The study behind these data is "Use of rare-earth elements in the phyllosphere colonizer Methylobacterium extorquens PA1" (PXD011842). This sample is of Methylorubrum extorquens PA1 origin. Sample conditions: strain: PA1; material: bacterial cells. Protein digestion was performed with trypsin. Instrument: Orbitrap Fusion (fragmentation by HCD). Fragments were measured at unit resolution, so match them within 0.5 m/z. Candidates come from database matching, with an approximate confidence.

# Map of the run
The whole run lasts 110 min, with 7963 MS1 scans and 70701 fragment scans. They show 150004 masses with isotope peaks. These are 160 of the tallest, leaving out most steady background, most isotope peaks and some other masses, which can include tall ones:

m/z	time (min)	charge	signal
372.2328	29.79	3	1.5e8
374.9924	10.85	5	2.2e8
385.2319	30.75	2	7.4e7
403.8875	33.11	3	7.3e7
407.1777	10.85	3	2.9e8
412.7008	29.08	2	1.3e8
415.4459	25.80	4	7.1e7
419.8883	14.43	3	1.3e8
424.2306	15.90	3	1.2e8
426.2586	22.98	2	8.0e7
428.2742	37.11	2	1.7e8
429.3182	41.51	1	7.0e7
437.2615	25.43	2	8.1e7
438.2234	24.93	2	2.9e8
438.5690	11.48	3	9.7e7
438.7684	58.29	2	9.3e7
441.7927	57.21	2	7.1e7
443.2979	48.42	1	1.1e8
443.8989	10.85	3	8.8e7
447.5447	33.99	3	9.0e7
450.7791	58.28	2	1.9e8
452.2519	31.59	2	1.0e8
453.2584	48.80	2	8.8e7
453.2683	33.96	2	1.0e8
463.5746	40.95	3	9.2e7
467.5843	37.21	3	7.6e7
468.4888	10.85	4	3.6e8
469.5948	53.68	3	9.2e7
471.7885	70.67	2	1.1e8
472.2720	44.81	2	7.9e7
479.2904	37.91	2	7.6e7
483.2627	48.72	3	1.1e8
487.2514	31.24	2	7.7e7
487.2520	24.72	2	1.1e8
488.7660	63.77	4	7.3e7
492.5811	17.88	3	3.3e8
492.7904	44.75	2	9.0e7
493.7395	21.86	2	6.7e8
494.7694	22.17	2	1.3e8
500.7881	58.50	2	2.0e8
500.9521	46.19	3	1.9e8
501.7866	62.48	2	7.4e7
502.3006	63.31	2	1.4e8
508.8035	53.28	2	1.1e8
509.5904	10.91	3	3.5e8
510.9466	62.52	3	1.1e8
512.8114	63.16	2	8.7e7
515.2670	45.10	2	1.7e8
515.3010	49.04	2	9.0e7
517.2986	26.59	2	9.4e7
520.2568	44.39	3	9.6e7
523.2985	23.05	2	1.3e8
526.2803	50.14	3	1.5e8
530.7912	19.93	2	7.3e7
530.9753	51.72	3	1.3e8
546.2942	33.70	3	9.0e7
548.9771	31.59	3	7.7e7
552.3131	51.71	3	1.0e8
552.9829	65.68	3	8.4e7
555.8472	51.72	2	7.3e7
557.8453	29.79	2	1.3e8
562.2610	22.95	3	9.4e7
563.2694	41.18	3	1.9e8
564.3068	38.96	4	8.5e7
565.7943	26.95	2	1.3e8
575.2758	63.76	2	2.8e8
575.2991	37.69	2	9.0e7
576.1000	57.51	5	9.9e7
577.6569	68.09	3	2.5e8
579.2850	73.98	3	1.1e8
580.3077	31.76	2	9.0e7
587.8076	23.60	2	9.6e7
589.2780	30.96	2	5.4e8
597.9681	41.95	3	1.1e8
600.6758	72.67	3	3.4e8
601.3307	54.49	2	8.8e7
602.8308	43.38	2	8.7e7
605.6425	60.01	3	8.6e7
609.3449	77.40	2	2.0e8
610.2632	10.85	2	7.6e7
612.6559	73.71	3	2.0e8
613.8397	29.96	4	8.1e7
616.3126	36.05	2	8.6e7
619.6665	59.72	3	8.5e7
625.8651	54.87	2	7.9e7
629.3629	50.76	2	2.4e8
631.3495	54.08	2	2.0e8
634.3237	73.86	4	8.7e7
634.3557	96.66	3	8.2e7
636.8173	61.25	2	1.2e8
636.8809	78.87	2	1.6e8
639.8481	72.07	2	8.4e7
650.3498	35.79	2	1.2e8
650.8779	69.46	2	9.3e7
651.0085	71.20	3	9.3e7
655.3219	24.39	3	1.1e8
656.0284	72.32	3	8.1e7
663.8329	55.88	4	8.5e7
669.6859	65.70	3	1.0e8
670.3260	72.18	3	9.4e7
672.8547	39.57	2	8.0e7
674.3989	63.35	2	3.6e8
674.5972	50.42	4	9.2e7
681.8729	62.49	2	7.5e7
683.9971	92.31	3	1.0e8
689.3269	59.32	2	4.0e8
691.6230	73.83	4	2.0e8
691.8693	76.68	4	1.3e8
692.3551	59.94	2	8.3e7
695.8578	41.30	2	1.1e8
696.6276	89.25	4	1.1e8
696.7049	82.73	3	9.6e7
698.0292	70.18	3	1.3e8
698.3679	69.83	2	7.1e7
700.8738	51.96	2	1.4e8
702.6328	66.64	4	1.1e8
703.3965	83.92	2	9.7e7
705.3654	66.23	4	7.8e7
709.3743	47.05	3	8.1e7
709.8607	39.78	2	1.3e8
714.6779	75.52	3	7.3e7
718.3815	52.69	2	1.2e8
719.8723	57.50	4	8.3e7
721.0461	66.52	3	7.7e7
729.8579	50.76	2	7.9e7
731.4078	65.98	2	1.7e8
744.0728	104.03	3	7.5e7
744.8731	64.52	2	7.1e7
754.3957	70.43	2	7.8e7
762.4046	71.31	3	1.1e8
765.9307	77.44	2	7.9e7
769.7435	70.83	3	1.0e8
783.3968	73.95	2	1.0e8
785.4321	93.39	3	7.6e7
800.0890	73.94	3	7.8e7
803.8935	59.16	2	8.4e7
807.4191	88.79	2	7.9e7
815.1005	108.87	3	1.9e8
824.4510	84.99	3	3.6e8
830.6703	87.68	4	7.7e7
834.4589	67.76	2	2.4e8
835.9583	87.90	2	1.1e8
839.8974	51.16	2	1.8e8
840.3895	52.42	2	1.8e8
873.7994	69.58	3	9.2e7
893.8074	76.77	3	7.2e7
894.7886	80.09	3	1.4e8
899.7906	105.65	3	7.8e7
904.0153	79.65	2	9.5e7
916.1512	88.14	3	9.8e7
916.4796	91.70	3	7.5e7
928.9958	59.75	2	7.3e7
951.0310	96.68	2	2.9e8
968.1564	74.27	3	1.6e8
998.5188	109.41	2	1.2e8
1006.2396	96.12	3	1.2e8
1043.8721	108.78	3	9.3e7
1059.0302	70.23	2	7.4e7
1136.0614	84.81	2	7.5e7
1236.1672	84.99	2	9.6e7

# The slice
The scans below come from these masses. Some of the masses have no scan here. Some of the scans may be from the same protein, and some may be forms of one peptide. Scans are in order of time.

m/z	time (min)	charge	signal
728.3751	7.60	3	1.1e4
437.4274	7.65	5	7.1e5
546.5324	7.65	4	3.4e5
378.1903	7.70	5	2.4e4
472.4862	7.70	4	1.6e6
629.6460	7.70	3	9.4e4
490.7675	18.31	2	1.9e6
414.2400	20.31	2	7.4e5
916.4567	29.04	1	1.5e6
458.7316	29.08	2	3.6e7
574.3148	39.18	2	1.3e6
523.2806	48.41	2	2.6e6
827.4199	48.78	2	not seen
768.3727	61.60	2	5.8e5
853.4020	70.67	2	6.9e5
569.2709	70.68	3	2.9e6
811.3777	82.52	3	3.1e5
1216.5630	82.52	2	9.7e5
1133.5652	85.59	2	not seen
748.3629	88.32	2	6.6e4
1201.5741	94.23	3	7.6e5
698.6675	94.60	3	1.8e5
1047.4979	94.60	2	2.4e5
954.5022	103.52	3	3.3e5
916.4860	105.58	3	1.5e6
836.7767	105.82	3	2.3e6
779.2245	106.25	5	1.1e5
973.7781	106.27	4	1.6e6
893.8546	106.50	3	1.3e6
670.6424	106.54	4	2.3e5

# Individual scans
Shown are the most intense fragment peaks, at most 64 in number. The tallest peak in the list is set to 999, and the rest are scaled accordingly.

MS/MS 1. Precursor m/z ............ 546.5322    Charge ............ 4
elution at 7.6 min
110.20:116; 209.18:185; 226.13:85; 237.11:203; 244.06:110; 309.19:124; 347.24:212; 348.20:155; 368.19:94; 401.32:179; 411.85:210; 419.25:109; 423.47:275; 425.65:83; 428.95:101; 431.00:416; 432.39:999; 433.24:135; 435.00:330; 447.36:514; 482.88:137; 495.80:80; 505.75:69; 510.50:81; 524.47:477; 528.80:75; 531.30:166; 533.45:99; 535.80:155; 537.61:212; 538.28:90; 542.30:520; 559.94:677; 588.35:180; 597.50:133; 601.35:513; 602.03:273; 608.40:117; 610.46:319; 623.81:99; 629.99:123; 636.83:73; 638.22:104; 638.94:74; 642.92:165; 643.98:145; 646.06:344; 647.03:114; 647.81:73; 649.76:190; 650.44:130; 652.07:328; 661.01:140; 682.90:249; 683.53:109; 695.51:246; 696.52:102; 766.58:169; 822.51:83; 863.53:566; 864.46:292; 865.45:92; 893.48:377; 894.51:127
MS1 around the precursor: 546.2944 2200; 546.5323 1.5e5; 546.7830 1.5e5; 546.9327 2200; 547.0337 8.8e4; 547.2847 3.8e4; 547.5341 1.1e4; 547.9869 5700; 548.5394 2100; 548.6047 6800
Fragment assignments:
244.06 y2+
608.40 y5+
695.51 y6+
766.58 y7+
863.53 y8+
432.39 y8++
482.88 y9++
533.45 y10++
597.50 y12++
646.06 y13++
431.00 y13+++
682.90 y20+++
237.11 b2+
822.51 b7+
411.85 b7++
893.48 b8+
447.36 b8++
495.80 b9++
524.47 b10++
559.94 b11++
610.46 b12++
661.01 b13++
226.13 y2-H2O+
636.83 y13-H2O++
652.07 b13-H2O++
209.18 a2+
347.24 b3-H2O+ or b6++
542.30 prec-H2O++++
696.52 y6+ isotope
864.46 y8+ isotope
894.51 b8+ isotope
Candidate peptides:
1) HVQRGDEAPGATTPASHRAPK, 99%
From: Ubiquinol oxidase polypeptide II (cyoA, A0A2N9AK02, Methylorubrum extorquens)

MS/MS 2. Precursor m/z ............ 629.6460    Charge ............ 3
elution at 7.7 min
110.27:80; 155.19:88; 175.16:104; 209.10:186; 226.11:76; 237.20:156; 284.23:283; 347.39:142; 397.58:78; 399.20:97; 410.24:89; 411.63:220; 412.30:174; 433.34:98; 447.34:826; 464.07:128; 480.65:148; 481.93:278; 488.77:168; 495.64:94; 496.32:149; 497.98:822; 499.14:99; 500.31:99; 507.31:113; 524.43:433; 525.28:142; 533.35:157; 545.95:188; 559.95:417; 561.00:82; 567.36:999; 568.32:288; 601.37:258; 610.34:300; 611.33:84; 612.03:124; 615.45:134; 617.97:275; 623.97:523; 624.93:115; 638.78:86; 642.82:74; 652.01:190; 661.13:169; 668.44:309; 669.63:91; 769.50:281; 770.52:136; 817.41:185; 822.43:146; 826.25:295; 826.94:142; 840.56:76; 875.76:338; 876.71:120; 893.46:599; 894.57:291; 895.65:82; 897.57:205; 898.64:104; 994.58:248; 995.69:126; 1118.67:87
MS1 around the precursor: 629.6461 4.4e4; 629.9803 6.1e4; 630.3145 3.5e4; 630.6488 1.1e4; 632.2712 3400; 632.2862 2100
Compared with scan 1, the neutral mass is about 296.18 Da lighter. Shared peaks include scan 1's b2+, b7+, b8+, b8++, b10++, b11++, b12++ and b13++. Shifted by that mass, divided by the ion's charge: scan 1's b9++ to 347.39 (b6++ here), y6+ to 399.20 (y3+ here), y8+ to 567.36 (y5+ here), y8++ to 284.23 (y5++ here), y13++ to 497.98 (y10++ here).
Fragment assignments:
175.16 y1+
399.20 y3+
567.36 y5+
284.23 y5++
668.44 y6+
769.50 y7+
840.56 y8+
897.57 y9+
994.58 y10+
497.98 y10++
533.35 y11++
826.25 y16++
875.76 y17++
237.20 b2+
347.39 b6++
822.43 b7+
893.46 b8+
447.34 b8++
524.43 b10++
1118.67 b11+
559.95 b11++
610.34 b12++
661.13 b13++
601.37 b12-H2O++
652.01 b13-H2O++
623.97 prec-H2O+++
568.32 y5+ isotope
669.63 y6+ isotope
770.52 y7+ isotope
894.57 b8+ isotope
898.64 y9+ isotope
995.69 y10+ isotope
Candidate peptides:
1) HVQRGDEAPGATTPASHR, 99%
From: Ubiquinol oxidase polypeptide II (cyoA, A0A2N9AK02, Methylorubrum extorquens)

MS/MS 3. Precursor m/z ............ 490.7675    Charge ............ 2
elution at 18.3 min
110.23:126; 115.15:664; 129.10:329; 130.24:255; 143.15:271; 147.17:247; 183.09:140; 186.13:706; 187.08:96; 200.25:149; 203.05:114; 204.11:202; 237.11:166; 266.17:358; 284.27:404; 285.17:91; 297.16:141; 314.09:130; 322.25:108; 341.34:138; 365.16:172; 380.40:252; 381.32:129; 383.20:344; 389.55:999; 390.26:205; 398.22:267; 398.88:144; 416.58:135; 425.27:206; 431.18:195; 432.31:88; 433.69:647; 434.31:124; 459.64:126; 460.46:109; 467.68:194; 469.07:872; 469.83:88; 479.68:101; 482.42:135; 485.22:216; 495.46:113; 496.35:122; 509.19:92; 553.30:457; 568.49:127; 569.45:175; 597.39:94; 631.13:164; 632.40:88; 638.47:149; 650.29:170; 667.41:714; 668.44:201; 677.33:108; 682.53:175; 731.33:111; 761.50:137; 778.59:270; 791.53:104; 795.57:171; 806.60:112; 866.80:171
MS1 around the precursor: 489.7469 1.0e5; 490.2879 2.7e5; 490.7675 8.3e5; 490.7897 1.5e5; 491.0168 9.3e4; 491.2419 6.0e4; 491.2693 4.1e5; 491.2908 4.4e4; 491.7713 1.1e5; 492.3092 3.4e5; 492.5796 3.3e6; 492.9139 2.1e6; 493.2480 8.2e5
Fragment assignments:
147.17 y1+
284.27 y2+
383.20 y3+
496.35 y4+
553.30 y5+
667.41 y6+
795.57 y7+
398.22 y7++
433.69 y8++
115.15 b1+
186.13 b2+
314.09 b3+
485.22 b5+
129.10 y1-H2O+
266.17 y2-H2O+
297.16 b3-NH3+
110.23 imm. H
668.44 y6+ isotope
Candidate peptides:
1) (carb)-AAQNGIVHK, 90%
From: Small ribosomal subunit protein bS20 (rpsT, A9W9L9, Methylorubrum extorquens)

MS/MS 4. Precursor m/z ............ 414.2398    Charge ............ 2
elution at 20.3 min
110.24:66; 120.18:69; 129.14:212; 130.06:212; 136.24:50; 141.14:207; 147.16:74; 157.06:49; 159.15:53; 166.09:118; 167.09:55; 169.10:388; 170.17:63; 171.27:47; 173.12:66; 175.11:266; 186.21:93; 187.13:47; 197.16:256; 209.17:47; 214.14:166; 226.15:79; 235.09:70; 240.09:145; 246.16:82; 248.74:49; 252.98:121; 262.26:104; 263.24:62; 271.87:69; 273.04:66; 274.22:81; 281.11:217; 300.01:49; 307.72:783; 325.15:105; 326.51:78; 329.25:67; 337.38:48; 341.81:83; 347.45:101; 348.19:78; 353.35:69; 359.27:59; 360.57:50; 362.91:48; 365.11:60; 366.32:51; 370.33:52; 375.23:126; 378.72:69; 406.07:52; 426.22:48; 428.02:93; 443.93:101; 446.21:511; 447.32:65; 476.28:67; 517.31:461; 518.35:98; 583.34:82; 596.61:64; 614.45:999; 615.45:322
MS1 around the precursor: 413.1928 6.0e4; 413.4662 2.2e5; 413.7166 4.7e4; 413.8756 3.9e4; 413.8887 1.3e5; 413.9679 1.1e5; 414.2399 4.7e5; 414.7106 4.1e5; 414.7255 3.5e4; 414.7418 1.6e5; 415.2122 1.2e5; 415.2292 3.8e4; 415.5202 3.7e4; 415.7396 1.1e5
Fragment assignments:
175.11 y1+
262.26 y2+
375.23 y3+
446.21 y4+
517.31 y5+
614.45 y6+
307.72 y6++
214.14 b2+
157.06 y1-H2O+
197.16 b2-NH3+
186.21 a2+
447.32 y4+ isotope
518.35 y5+ isotope
615.45 y6+ isotope
Candidate peptides:
1) VNPAAISR, 99%
From: L,D-transpeptidase family protein (KEC54_15465, A0AAX3WBC5, Methylorubrum extorquens)

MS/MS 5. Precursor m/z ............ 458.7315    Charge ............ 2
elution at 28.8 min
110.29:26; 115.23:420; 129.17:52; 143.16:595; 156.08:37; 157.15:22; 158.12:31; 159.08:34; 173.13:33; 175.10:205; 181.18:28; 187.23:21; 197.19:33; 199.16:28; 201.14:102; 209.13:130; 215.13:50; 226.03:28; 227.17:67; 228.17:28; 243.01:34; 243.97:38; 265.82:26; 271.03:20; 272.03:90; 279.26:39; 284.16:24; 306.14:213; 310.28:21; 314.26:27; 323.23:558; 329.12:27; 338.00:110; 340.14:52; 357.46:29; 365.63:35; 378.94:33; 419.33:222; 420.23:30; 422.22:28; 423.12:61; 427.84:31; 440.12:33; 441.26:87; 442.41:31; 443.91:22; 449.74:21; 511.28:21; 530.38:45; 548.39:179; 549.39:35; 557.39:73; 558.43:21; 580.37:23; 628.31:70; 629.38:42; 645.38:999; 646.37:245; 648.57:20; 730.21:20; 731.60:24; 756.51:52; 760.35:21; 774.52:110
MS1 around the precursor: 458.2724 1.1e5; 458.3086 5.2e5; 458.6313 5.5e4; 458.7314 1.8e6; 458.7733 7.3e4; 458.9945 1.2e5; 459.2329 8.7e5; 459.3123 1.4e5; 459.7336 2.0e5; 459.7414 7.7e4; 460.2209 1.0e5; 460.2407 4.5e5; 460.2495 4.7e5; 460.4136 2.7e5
Fragment assignments:
175.10 y1+
306.14 y2+
419.33 y3+
548.39 y4+
645.38 y5+
323.23 y5++
774.52 y6+
143.16 b2+
272.03 b3+
158.12 y1-NH3+
530.38 y4-H2O+
628.31 y5-NH3+
756.51 y6-H2O+
115.23 a2+
420.23 y3+ isotope
549.39 y4+ isotope
646.37 y5+ isotope
Candidate peptides:
1) AAEPEIMR, 99%
From: Small ribosomal subunit protein bS20 (rpsT, A9W9L9, Methylorubrum extorquens)

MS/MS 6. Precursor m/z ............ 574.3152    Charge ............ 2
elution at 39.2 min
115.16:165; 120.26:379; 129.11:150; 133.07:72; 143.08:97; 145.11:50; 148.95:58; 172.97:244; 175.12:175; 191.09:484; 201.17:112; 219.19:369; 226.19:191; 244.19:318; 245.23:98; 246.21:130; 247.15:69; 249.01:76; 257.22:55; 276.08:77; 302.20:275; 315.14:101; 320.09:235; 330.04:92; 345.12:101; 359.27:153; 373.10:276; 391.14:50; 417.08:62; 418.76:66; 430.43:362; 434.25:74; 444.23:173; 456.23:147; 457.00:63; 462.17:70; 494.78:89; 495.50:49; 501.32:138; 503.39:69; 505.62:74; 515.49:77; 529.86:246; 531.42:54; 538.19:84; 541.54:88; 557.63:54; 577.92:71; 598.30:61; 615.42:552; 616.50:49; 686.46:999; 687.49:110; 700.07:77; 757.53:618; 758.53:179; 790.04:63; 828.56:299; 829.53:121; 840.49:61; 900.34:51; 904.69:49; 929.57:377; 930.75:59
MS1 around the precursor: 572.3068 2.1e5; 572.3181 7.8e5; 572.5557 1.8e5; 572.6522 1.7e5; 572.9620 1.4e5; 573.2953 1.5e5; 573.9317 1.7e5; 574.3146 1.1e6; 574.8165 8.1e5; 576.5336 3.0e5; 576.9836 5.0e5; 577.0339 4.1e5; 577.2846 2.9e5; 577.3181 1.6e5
Fragment assignments:
175.12 y1+
246.21 y2+
359.27 y3+
430.43 y4+
501.32 y5+
615.42 y6+
686.46 y7+
757.53 y8+
828.56 y9+
929.57 y10+
219.19 b2+
320.09 b3+
391.14 b4+
462.17 b5+
598.30 y6-NH3+
529.86 y11-H2O++
201.17 b2-H2O+
302.20 b3-H2O+
444.23 b5-H2O+
191.09 a2+
434.25 a5+
120.26 imm. F
616.50 y6+ isotope
687.49 y7+ isotope
758.53 y8+ isotope
829.53 y9+ isotope
930.75 y10+ isotope
Candidate peptides:
1) AFTAAANAAIAR, 99%
From: L,D-transpeptidase family protein (KEC54_15465, A0AAX3WBC5, Methylorubrum extorquens)

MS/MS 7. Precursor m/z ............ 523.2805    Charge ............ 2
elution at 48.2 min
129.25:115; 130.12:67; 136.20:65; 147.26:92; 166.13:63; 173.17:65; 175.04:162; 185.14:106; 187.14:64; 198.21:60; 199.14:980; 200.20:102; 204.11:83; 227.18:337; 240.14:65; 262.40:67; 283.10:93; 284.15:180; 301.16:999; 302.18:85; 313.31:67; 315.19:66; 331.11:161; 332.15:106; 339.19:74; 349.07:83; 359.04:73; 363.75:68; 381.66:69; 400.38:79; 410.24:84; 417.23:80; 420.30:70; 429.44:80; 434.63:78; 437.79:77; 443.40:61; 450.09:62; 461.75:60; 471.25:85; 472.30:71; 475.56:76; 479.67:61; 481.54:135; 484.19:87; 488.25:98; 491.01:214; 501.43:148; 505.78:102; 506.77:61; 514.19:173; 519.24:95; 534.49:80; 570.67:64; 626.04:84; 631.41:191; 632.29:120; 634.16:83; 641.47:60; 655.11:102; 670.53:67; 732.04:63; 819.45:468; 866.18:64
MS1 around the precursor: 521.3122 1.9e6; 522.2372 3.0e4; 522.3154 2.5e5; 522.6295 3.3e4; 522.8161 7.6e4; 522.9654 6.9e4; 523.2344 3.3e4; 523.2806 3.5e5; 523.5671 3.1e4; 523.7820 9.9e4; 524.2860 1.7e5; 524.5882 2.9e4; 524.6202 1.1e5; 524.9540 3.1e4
Fragment assignments:
147.26 y1+
204.11 y2+
301.16 y3+
400.38 y4+
471.25 y5+
631.41 y6+
381.66 y7++
819.45 y8+
410.24 y8++
227.18 b2+
284.15 b3+
129.25 y1-H2O+
187.14 y2-NH3+
283.10 y3-H2O+
199.14 a2+
514.19 prec-H2O++
Candidate peptides:
1) ILGMC(cam)AVPGK, 99%
From: Ubiquinol oxidase polypeptide II (cyoA, A0A2N9AK02, Methylorubrum extorquens)

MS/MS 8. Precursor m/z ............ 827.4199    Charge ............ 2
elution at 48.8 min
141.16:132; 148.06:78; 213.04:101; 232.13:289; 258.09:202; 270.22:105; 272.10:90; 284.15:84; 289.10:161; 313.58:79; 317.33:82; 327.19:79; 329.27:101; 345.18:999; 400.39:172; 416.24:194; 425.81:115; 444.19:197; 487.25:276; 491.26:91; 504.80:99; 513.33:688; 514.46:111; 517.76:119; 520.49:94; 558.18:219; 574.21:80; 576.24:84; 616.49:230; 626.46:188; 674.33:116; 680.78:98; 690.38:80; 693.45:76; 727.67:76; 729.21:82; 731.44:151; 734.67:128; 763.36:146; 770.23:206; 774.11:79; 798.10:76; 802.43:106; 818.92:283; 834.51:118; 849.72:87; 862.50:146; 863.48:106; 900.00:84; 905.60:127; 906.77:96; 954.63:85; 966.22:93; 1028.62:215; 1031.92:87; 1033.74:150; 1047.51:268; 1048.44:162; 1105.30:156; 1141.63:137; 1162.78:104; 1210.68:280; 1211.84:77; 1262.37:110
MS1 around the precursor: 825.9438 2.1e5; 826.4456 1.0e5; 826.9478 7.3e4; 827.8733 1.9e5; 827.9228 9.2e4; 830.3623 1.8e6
Fragment assignments:
416.24 y4+
513.33 y5+
626.46 y6+
763.36 y7+
834.51 y8+
905.60 y9+
1033.74 y10+
734.67 y14++
770.23 y15++
258.09 b3+
329.27 b4+
1028.62 b10+
1141.63 b11+
270.22 y2-H2O+
802.43 b8-H2O+
514.46 y5+ isotope
Candidate peptides:
1) DAAAEYQAAHIPGAIR, 99%
From: 3-mercaptopyruvate sulfurtransferase (Mchl_2791, B7KPP4, Methylorubrum extorquens)

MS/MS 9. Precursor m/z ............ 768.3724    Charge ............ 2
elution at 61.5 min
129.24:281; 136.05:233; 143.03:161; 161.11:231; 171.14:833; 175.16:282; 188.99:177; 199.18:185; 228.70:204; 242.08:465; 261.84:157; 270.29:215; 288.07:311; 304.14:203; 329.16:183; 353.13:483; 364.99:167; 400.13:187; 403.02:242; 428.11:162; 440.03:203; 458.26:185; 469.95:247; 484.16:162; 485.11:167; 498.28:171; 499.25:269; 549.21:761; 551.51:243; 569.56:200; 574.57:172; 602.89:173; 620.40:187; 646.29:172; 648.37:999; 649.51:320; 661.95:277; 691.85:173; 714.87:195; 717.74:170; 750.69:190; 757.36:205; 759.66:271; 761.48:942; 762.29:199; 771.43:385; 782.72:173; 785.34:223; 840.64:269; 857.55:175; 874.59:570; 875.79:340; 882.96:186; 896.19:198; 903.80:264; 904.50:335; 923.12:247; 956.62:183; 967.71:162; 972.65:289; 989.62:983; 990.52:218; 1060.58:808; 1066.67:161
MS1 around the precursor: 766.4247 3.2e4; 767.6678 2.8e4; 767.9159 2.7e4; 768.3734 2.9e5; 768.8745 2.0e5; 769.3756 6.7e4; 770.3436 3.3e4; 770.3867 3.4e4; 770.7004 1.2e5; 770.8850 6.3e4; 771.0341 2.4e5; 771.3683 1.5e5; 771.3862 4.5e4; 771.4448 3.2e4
Fragment assignments:
175.16 y1+
304.14 y2+
549.21 y4+
648.37 y5+
761.48 y6+
874.59 y7+
989.62 y8+
1060.58 y9+
188.99 b2+
171.14 b2-H2O+
242.08 b3-H2O+
329.16 b4-H2O+
458.26 b5-H2O+
757.36 b8-H2O+
161.11 a2+
759.66 prec-H2O++
649.51 y5+ isotope
762.29 y6+ isotope
990.52 y8+ isotope
Candidate peptides:
1) TSASEADILVNMER, 99%
From: L,D-transpeptidase family protein (KEC54_15465, A0AAX3WBC5, Methylorubrum extorquens)

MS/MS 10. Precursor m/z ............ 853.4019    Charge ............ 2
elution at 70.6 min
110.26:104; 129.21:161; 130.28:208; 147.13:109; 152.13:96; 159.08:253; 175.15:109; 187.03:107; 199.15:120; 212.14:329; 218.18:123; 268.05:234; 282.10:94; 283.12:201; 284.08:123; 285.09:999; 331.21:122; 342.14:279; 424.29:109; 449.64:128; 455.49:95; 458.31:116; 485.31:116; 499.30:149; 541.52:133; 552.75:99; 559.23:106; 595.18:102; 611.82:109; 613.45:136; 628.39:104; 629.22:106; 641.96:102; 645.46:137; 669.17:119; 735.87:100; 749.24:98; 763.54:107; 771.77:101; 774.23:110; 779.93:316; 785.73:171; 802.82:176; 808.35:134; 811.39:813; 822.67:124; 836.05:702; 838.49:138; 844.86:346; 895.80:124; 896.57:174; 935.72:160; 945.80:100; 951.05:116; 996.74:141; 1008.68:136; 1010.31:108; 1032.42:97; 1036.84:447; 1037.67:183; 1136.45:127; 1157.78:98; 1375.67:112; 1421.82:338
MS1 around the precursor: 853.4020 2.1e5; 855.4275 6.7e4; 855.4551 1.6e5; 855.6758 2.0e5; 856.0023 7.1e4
Fragment assignments:
147.13 y1+
218.18 y2+
331.21 y3+
645.46 y5+
1136.45 y10+
1421.82 y13+
779.93 y14++
285.09 b2+
342.14 b3+
455.49 b4+
1375.67 b12+
129.21 y1-H2O+
499.30 y4-H2O+
628.39 y5-NH3+
844.86 prec-H2O++
110.26 imm. H
159.08 imm. W
Candidate peptides:
1) FHGLDGDGFDQWIAK, 99%
From: Ubiquinol oxidase polypeptide II (cyoA, A0A2N9AK02, Methylorubrum extorquens)

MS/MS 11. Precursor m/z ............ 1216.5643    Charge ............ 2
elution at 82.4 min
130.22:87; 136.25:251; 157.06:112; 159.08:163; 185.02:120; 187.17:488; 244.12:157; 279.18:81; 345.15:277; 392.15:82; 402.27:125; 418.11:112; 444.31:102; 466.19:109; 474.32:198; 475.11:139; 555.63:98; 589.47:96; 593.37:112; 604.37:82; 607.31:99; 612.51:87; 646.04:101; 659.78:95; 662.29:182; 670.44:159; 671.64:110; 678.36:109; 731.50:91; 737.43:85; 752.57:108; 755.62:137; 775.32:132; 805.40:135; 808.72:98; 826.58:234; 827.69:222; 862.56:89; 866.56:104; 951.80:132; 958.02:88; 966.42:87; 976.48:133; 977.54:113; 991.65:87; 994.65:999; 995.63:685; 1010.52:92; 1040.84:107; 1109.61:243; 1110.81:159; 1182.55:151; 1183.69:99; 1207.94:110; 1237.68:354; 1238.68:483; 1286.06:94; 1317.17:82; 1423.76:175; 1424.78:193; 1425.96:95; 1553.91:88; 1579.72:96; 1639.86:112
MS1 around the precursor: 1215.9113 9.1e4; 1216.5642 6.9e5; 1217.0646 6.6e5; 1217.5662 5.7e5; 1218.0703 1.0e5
Fragment assignments:
187.17 y2+
244.12 y3+
345.15 y4+
474.32 y5+
670.44 y7+
826.58 y8+
994.65 y10+
1109.61 y11+
555.63 y11++
1237.68 y13+
1423.76 y14+
1639.86 y16+
607.31 b6+
775.32 b7-H2O+
136.25 imm. Y
159.08 imm. W
995.63 y10+ isotope
1110.81 y11+ isotope
1424.78 y14+ isotope
Candidate peptides:
1) ALYDGSWSEWGADPARPVETGPA, 99%
From: 3-mercaptopyruvate sulfurtransferase (Mchl_2791, B7KPP4, Methylorubrum extorquens)

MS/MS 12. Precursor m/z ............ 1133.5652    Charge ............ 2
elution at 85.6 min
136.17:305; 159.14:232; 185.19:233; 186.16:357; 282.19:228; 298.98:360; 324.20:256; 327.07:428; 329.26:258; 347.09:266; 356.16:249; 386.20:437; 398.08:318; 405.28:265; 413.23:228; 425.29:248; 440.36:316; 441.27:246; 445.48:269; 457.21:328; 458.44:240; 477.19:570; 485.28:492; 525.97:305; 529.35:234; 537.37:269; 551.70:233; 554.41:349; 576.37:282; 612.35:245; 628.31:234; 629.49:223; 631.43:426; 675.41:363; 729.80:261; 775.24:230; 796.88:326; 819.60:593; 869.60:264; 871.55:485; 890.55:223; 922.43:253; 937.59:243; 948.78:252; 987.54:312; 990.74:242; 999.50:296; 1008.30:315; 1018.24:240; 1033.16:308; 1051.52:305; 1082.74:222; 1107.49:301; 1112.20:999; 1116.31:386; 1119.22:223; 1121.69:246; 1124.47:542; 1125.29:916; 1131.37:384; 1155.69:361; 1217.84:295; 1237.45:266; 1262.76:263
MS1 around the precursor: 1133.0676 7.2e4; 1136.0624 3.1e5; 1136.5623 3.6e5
Fragment assignments: no ion series assigned
Candidate peptides: no reliable match

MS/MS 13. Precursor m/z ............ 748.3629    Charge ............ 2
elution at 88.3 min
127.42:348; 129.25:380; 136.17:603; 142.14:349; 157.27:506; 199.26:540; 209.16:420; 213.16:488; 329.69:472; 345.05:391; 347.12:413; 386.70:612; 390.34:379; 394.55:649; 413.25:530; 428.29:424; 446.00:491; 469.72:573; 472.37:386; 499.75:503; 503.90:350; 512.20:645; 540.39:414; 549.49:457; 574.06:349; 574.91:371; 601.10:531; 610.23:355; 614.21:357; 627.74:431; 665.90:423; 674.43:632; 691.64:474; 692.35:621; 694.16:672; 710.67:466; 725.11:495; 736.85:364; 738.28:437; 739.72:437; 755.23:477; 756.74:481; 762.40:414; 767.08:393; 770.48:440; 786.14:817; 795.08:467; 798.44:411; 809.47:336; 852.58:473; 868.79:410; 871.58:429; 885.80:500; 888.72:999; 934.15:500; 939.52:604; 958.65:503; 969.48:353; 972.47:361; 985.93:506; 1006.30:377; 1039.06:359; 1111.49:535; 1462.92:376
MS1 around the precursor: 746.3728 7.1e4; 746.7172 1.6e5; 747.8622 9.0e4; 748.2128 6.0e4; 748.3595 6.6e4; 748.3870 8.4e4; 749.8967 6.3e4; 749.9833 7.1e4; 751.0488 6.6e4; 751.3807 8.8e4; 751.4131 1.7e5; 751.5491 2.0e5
Fragment assignments: no ion series assigned
Candidate peptides: unidentified

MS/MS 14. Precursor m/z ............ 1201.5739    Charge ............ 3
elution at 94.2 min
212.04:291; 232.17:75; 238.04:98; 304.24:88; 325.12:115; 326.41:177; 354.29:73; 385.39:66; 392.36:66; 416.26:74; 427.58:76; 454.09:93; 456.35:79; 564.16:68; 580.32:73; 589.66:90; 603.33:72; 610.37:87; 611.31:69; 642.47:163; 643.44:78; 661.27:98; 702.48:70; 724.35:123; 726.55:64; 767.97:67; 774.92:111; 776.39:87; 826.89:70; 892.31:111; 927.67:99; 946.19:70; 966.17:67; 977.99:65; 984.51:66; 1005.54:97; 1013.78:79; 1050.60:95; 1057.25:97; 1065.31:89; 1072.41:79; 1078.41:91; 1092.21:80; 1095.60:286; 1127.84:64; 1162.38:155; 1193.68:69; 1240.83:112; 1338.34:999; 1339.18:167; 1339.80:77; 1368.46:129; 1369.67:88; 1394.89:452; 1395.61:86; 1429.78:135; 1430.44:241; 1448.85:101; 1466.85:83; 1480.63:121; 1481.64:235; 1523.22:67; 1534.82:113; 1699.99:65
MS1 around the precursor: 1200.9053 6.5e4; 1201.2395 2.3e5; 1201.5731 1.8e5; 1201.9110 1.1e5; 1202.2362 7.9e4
Fragment assignments: no ion series assigned
Candidate peptides: unknown

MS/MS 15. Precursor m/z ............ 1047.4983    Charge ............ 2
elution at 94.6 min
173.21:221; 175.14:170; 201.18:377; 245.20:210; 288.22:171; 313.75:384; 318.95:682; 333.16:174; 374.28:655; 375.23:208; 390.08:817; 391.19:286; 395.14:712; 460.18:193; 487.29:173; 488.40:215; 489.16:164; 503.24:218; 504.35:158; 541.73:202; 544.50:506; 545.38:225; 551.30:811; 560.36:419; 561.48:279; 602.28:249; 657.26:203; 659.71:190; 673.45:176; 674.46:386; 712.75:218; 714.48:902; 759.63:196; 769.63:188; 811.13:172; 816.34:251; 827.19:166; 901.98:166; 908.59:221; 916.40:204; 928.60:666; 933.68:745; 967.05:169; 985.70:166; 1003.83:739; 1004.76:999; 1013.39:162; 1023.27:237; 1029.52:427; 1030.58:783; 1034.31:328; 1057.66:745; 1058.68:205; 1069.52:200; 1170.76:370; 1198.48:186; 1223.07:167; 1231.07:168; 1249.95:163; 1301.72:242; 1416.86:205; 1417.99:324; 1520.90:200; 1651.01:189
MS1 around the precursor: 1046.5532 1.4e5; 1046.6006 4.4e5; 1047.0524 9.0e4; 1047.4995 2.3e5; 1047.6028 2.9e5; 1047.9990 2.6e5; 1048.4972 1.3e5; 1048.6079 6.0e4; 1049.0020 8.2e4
Fragment assignments:
175.14 y1+
395.14 y3+
551.30 y5+
714.48 y6+
928.60 y8+
1057.66 y9+
1170.76 y10+
1301.72 y11+
1416.86 y12+
1651.01 y14+
201.18 b2+
173.21 a2+
288.22 a3+
1058.68 y9+ isotope
Candidate peptides:
1) VTDQSFDMIETLYGVGYR, 99%
From: Transcriptional regulatory protein ChvI (chvI, A0A1S1P5R7, Methylorubrum extorquens)

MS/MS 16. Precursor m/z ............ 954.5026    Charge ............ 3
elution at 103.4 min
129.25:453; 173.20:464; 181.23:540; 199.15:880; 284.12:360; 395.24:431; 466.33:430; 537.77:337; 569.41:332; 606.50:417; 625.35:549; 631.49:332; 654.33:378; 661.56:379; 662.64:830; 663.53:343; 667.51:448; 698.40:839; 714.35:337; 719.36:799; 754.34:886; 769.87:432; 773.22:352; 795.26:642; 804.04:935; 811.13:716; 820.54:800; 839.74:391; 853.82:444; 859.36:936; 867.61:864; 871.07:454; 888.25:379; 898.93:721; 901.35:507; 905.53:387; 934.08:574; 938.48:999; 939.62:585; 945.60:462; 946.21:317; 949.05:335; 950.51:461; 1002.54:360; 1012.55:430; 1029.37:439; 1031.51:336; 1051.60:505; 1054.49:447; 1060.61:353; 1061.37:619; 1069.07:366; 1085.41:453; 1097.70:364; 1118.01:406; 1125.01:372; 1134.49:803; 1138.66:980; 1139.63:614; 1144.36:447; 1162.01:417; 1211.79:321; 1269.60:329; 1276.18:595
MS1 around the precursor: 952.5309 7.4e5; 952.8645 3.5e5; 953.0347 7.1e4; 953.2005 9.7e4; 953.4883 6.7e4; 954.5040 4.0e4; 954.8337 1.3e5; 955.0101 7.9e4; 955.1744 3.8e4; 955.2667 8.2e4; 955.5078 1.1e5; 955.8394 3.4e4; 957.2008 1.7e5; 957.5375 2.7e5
Fragment assignments:
395.24 y3+
625.35 y5+
754.34 y6+
867.61 y7+
938.48 y8+
1051.60 y9+
1138.66 y10+
199.15 b2+
662.64 b12++
1054.49 b20++
769.87 y14++ or b14++
939.62 y8+ isotope
1139.63 y10+ isotope
Candidate peptides:
1) PTIALVDDDRNILTSVSIALETEGYR, 90%
From: Transcriptional regulatory protein ChvI (chvI, A0A1S1P5R7, Methylorubrum extorquens)

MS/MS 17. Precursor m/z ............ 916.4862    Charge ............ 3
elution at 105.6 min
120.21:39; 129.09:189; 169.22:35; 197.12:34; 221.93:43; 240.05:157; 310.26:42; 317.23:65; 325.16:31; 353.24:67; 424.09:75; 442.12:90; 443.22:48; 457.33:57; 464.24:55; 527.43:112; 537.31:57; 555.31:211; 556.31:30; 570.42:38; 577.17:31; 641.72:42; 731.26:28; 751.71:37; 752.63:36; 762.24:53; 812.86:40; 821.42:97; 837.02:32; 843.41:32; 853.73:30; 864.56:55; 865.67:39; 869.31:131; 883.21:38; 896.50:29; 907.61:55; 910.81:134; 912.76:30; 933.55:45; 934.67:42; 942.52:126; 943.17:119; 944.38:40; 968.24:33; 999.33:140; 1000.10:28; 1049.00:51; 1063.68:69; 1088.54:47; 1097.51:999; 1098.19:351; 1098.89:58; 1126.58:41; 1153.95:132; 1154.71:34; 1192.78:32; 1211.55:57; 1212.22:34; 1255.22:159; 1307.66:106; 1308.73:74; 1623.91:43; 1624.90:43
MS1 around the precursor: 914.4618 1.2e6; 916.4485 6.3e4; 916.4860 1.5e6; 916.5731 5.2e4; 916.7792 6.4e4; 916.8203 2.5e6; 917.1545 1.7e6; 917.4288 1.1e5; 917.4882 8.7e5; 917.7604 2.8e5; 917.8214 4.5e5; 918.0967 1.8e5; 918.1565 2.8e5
Fragment assignments:
317.23 y3+
464.24 y4+
821.42 y7+
1063.68 y9+
1307.66 y11+
1623.91 y14+
869.31 y15++
942.52 y16++
999.33 y17++
1097.51 y19++
1153.95 y20++
240.05 b2+
442.12 b4+
555.31 b5+
864.56 b8+
907.61 b16++
129.09 y1-H2O+
933.55 y16-H2O++
537.31 b5-H2O+
910.81 prec-H2O+++
120.21 imm. F
556.31 b5+ isotope
865.67 b8+ isotope
1308.73 y11+ isotope
1624.90 y14+ isotope
Candidate peptides:
1) (pyro)-QKSDLPVIFLTSKDEEIDELFGLK, 99%
From: Transcriptional regulatory protein ChvI (chvI, A0A1S1P5R7, Methylorubrum extorquens)

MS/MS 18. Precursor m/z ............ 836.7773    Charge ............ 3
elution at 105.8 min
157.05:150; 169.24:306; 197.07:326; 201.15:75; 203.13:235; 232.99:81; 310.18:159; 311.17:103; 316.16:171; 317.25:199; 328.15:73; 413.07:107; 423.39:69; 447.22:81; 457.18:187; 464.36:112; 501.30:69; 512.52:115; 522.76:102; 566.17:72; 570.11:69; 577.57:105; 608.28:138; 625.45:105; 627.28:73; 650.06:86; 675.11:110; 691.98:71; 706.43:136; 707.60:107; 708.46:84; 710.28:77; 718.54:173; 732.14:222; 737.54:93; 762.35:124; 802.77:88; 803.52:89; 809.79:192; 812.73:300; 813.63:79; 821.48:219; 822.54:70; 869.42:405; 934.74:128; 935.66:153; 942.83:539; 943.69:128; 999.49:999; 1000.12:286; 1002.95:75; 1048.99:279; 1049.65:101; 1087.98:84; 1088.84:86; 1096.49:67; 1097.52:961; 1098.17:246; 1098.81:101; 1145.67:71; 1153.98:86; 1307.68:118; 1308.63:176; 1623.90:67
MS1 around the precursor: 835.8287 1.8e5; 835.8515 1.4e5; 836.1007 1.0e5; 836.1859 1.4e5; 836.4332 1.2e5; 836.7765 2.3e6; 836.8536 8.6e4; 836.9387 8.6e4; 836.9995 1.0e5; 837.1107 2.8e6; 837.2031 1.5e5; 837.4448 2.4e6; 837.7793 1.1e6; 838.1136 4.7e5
Against scan 17, this peptide measures about 239.13 Da lighter. The peaks in common include that scan's y7+, y11+, y14+, y15++, y16++, y17++, y19++ and y20++. Shifted by that mass: scan 17's b4+ to 203.13 (b2+ here), b5+ to 316.16 (b3+ here), b8+ to 625.45 (b6+ here).
Fragment assignments:
317.25 y3+
464.36 y4+
706.43 y6+
821.48 y7+
1307.68 y11+
718.54 y12++
762.35 y13++
1623.90 y14+
812.73 y14++
869.42 y15++
942.83 y16++
999.49 y17++
1048.99 y18++
1097.52 y19++
732.14 y19+++
1153.98 y20++
203.13 b2+
316.16 b3+
625.45 b6+
1096.49 b19++
447.22 y4-NH3+
650.06 b12-H2O++
803.52 y14-H2O++ or y7-H2O+
822.54 y7+ isotope
Candidate peptides:
1) SDLPVIFLTSKDEEIDELFGLK, 99%
From: Transcriptional regulatory protein ChvI (chvI, A0A1S1P5R7, Methylorubrum extorquens)

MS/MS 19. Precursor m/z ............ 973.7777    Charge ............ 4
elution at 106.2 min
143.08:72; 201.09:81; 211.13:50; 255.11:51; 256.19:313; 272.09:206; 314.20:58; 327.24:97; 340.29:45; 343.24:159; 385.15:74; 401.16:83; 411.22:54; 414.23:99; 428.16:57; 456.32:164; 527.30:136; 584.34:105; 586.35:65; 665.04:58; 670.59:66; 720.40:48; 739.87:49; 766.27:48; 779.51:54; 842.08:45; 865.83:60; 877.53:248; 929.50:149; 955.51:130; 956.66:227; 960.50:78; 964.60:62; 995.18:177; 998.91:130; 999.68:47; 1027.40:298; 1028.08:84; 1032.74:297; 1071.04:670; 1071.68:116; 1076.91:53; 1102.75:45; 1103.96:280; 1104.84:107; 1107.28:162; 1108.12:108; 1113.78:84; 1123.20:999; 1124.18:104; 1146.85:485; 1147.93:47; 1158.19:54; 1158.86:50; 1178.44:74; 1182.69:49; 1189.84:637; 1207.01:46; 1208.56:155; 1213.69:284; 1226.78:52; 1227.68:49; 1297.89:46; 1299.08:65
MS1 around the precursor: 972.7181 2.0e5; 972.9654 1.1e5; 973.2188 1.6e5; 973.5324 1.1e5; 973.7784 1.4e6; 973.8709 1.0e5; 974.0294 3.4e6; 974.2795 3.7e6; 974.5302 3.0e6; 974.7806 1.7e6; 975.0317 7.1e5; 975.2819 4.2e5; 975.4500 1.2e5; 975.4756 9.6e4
Fragment assignments:
272.09 y2+
401.16 y3+
201.09 y3++
586.35 y5+
929.50 y8+
1113.78 y10+
1226.78 y11+
1297.89 y12+
955.51 y19++
998.91 y20++
1027.40 y21++
1107.28 y22++
1208.56 y24++
1103.96 y32+++
143.08 b2+
256.19 b3+
327.24 b4+
456.32 b5+
527.30 b6+
584.34 b7+
1182.69 b12+
1071.04 b22++
255.11 y2-NH3+
1227.68 y11+ isotope
Candidate peptides:
1) AAIAEAGVDLDRPVVTTC(cam)GSGVTAAIVALALETLGKEPR, 99%
From: 3-mercaptopyruvate sulfurtransferase (Mchl_2791, B7KPP4, Methylorubrum extorquens)

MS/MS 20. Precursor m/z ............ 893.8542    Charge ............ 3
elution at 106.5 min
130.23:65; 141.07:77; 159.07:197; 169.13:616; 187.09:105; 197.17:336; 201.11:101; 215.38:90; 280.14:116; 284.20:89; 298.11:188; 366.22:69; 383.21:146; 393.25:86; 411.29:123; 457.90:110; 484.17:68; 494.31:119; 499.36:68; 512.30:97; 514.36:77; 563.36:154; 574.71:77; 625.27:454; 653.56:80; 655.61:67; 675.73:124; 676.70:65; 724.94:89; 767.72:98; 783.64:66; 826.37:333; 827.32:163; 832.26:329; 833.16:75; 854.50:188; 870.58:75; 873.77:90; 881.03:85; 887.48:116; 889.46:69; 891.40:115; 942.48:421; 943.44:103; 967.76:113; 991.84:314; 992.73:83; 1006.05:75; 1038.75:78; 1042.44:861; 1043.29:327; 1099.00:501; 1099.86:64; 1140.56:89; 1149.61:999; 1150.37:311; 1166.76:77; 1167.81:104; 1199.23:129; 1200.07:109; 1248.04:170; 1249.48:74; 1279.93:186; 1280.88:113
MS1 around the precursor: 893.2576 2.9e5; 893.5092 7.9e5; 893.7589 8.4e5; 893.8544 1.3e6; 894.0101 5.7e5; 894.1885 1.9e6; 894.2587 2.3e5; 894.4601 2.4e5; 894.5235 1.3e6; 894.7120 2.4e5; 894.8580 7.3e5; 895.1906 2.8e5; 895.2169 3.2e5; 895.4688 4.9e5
Fragment assignments:
499.36 y5+
783.64 y7+
854.50 y8+
967.76 y9+
1038.75 y10+
1166.76 y11+
1279.93 y12+
891.40 y16++
942.48 y17++
991.84 y18++
1042.44 y19++
1099.00 y20++
1149.61 y21++
832.26 y23+++
187.09 b2+
284.20 b3+
383.21 b4+
484.17 b5+
514.36 b10++
130.23 y1-NH3+
169.13 b2-H2O+
159.07 a2+
870.58 a9+
1280.88 y12+ isotope
Candidate peptides:
1) GEPVTLTVTEFLILQALAQRPGVVK, 99%
From: Transcriptional regulatory protein ChvI (chvI, A0A1S1P5R7, Methylorubrum extorquens)

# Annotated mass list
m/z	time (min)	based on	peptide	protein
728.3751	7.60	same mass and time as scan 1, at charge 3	HVQRGDEAPGATTPASHRAPK	cyoA
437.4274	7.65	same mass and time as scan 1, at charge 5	HVQRGDEAPGATTPASHRAPK	cyoA
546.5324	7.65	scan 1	HVQRGDEAPGATTPASHRAPK	cyoA
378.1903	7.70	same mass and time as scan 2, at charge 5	HVQRGDEAPGATTPASHR	cyoA
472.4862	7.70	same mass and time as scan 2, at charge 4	HVQRGDEAPGATTPASHR	cyoA
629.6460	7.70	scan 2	HVQRGDEAPGATTPASHR	cyoA
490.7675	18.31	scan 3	(carb)-AAQNGIVHK	rpsT
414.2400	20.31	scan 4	VNPAAISR	L,D-transpeptidase family protein (A0AAX3WBC5)
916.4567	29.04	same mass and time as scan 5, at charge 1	AAEPEIMR	rpsT
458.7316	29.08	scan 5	AAEPEIMR	rpsT
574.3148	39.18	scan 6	AFTAAANAAIAR	L,D-transpeptidase family protein (A0AAX3WBC5)
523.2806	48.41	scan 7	ILGMC(cam)AVPGK	cyoA
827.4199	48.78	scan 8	DAAAEYQAAHIPGAIR	3-mercaptopyruvate sulfurtransferase (B7KPP4)
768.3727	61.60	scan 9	TSASEADILVNMER	L,D-transpeptidase family protein (A0AAX3WBC5)
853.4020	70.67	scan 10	FHGLDGDGFDQWIAK	cyoA
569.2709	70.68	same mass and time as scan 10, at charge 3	FHGLDGDGFDQWIAK	cyoA
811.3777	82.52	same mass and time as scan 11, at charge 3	ALYDGSWSEWGADPARPVETGPA	3-mercaptopyruvate sulfurtransferase (B7KPP4)
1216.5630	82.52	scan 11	ALYDGSWSEWGADPARPVETGPA	3-mercaptopyruvate sulfurtransferase (B7KPP4)
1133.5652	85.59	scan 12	not assigned	-
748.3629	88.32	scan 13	not assigned	-
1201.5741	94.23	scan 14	not assigned	-
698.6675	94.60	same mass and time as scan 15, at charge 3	VTDQSFDMIETLYGVGYR	chvI
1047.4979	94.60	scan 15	VTDQSFDMIETLYGVGYR	chvI
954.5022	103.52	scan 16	PTIALVDDDRNILTSVSIALETEGYR	chvI
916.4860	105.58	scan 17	(pyro)-QKSDLPVIFLTSKDEEIDELFGLK	chvI
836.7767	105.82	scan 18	SDLPVIFLTSKDEEIDELFGLK	chvI
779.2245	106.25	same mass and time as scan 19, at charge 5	AAIAEAGVDLDRPVVTTC(cam)GSGVTAAIVALALETLGKEPR	3-mercaptopyruvate sulfurtransferase (B7KPP4)
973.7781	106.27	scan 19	AAIAEAGVDLDRPVVTTC(cam)GSGVTAAIVALALETLGKEPR	3-mercaptopyruvate sulfurtransferase (B7KPP4)
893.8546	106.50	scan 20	GEPVTLTVTEFLILQALAQRPGVVK	chvI
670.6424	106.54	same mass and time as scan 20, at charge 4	GEPVTLTVTEFLILQALAQRPGVVK	chvI

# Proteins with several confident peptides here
- Scans 1, 2, 7 and 10: 4 peptides of Ubiquinol oxidase polypeptide II (cyoA, A0A2N9AK02, Methylorubrum extorquens). These scans cover residues 248-262, 301-310 and 342-362 of its 387 residues.
- Scans 3 and 5: 2 peptides of Small ribosomal subunit protein bS20 (rpsT, A9W9L9, Methylorubrum extorquens). These scans cover residues 53-69 of its 88 residues.
- Scans 4, 6 and 9: 3 peptides of L,D-transpeptidase family protein (KEC54_15465, A0AAX3WBC5, Methylorubrum extorquens). These scans cover residues 142-153, 207-214 and 357-370 of its 648 residues.
- Scans 8, 11 and 19: 3 peptides of 3-mercaptopyruvate sulfurtransferase (Mchl_2791, B7KPP4, Methylorubrum extorquens). These scans cover residues 36-51 and 221-282 of its 282 residues.
- Scans 15, 16, 17, 18 and 20: 5 peptides of Transcriptional regulatory protein ChvI (chvI, A0A1S1P5R7, Methylorubrum extorquens). These scans cover residues 2-27, 69-92, 158-182 and 216-233 of its 237 residues.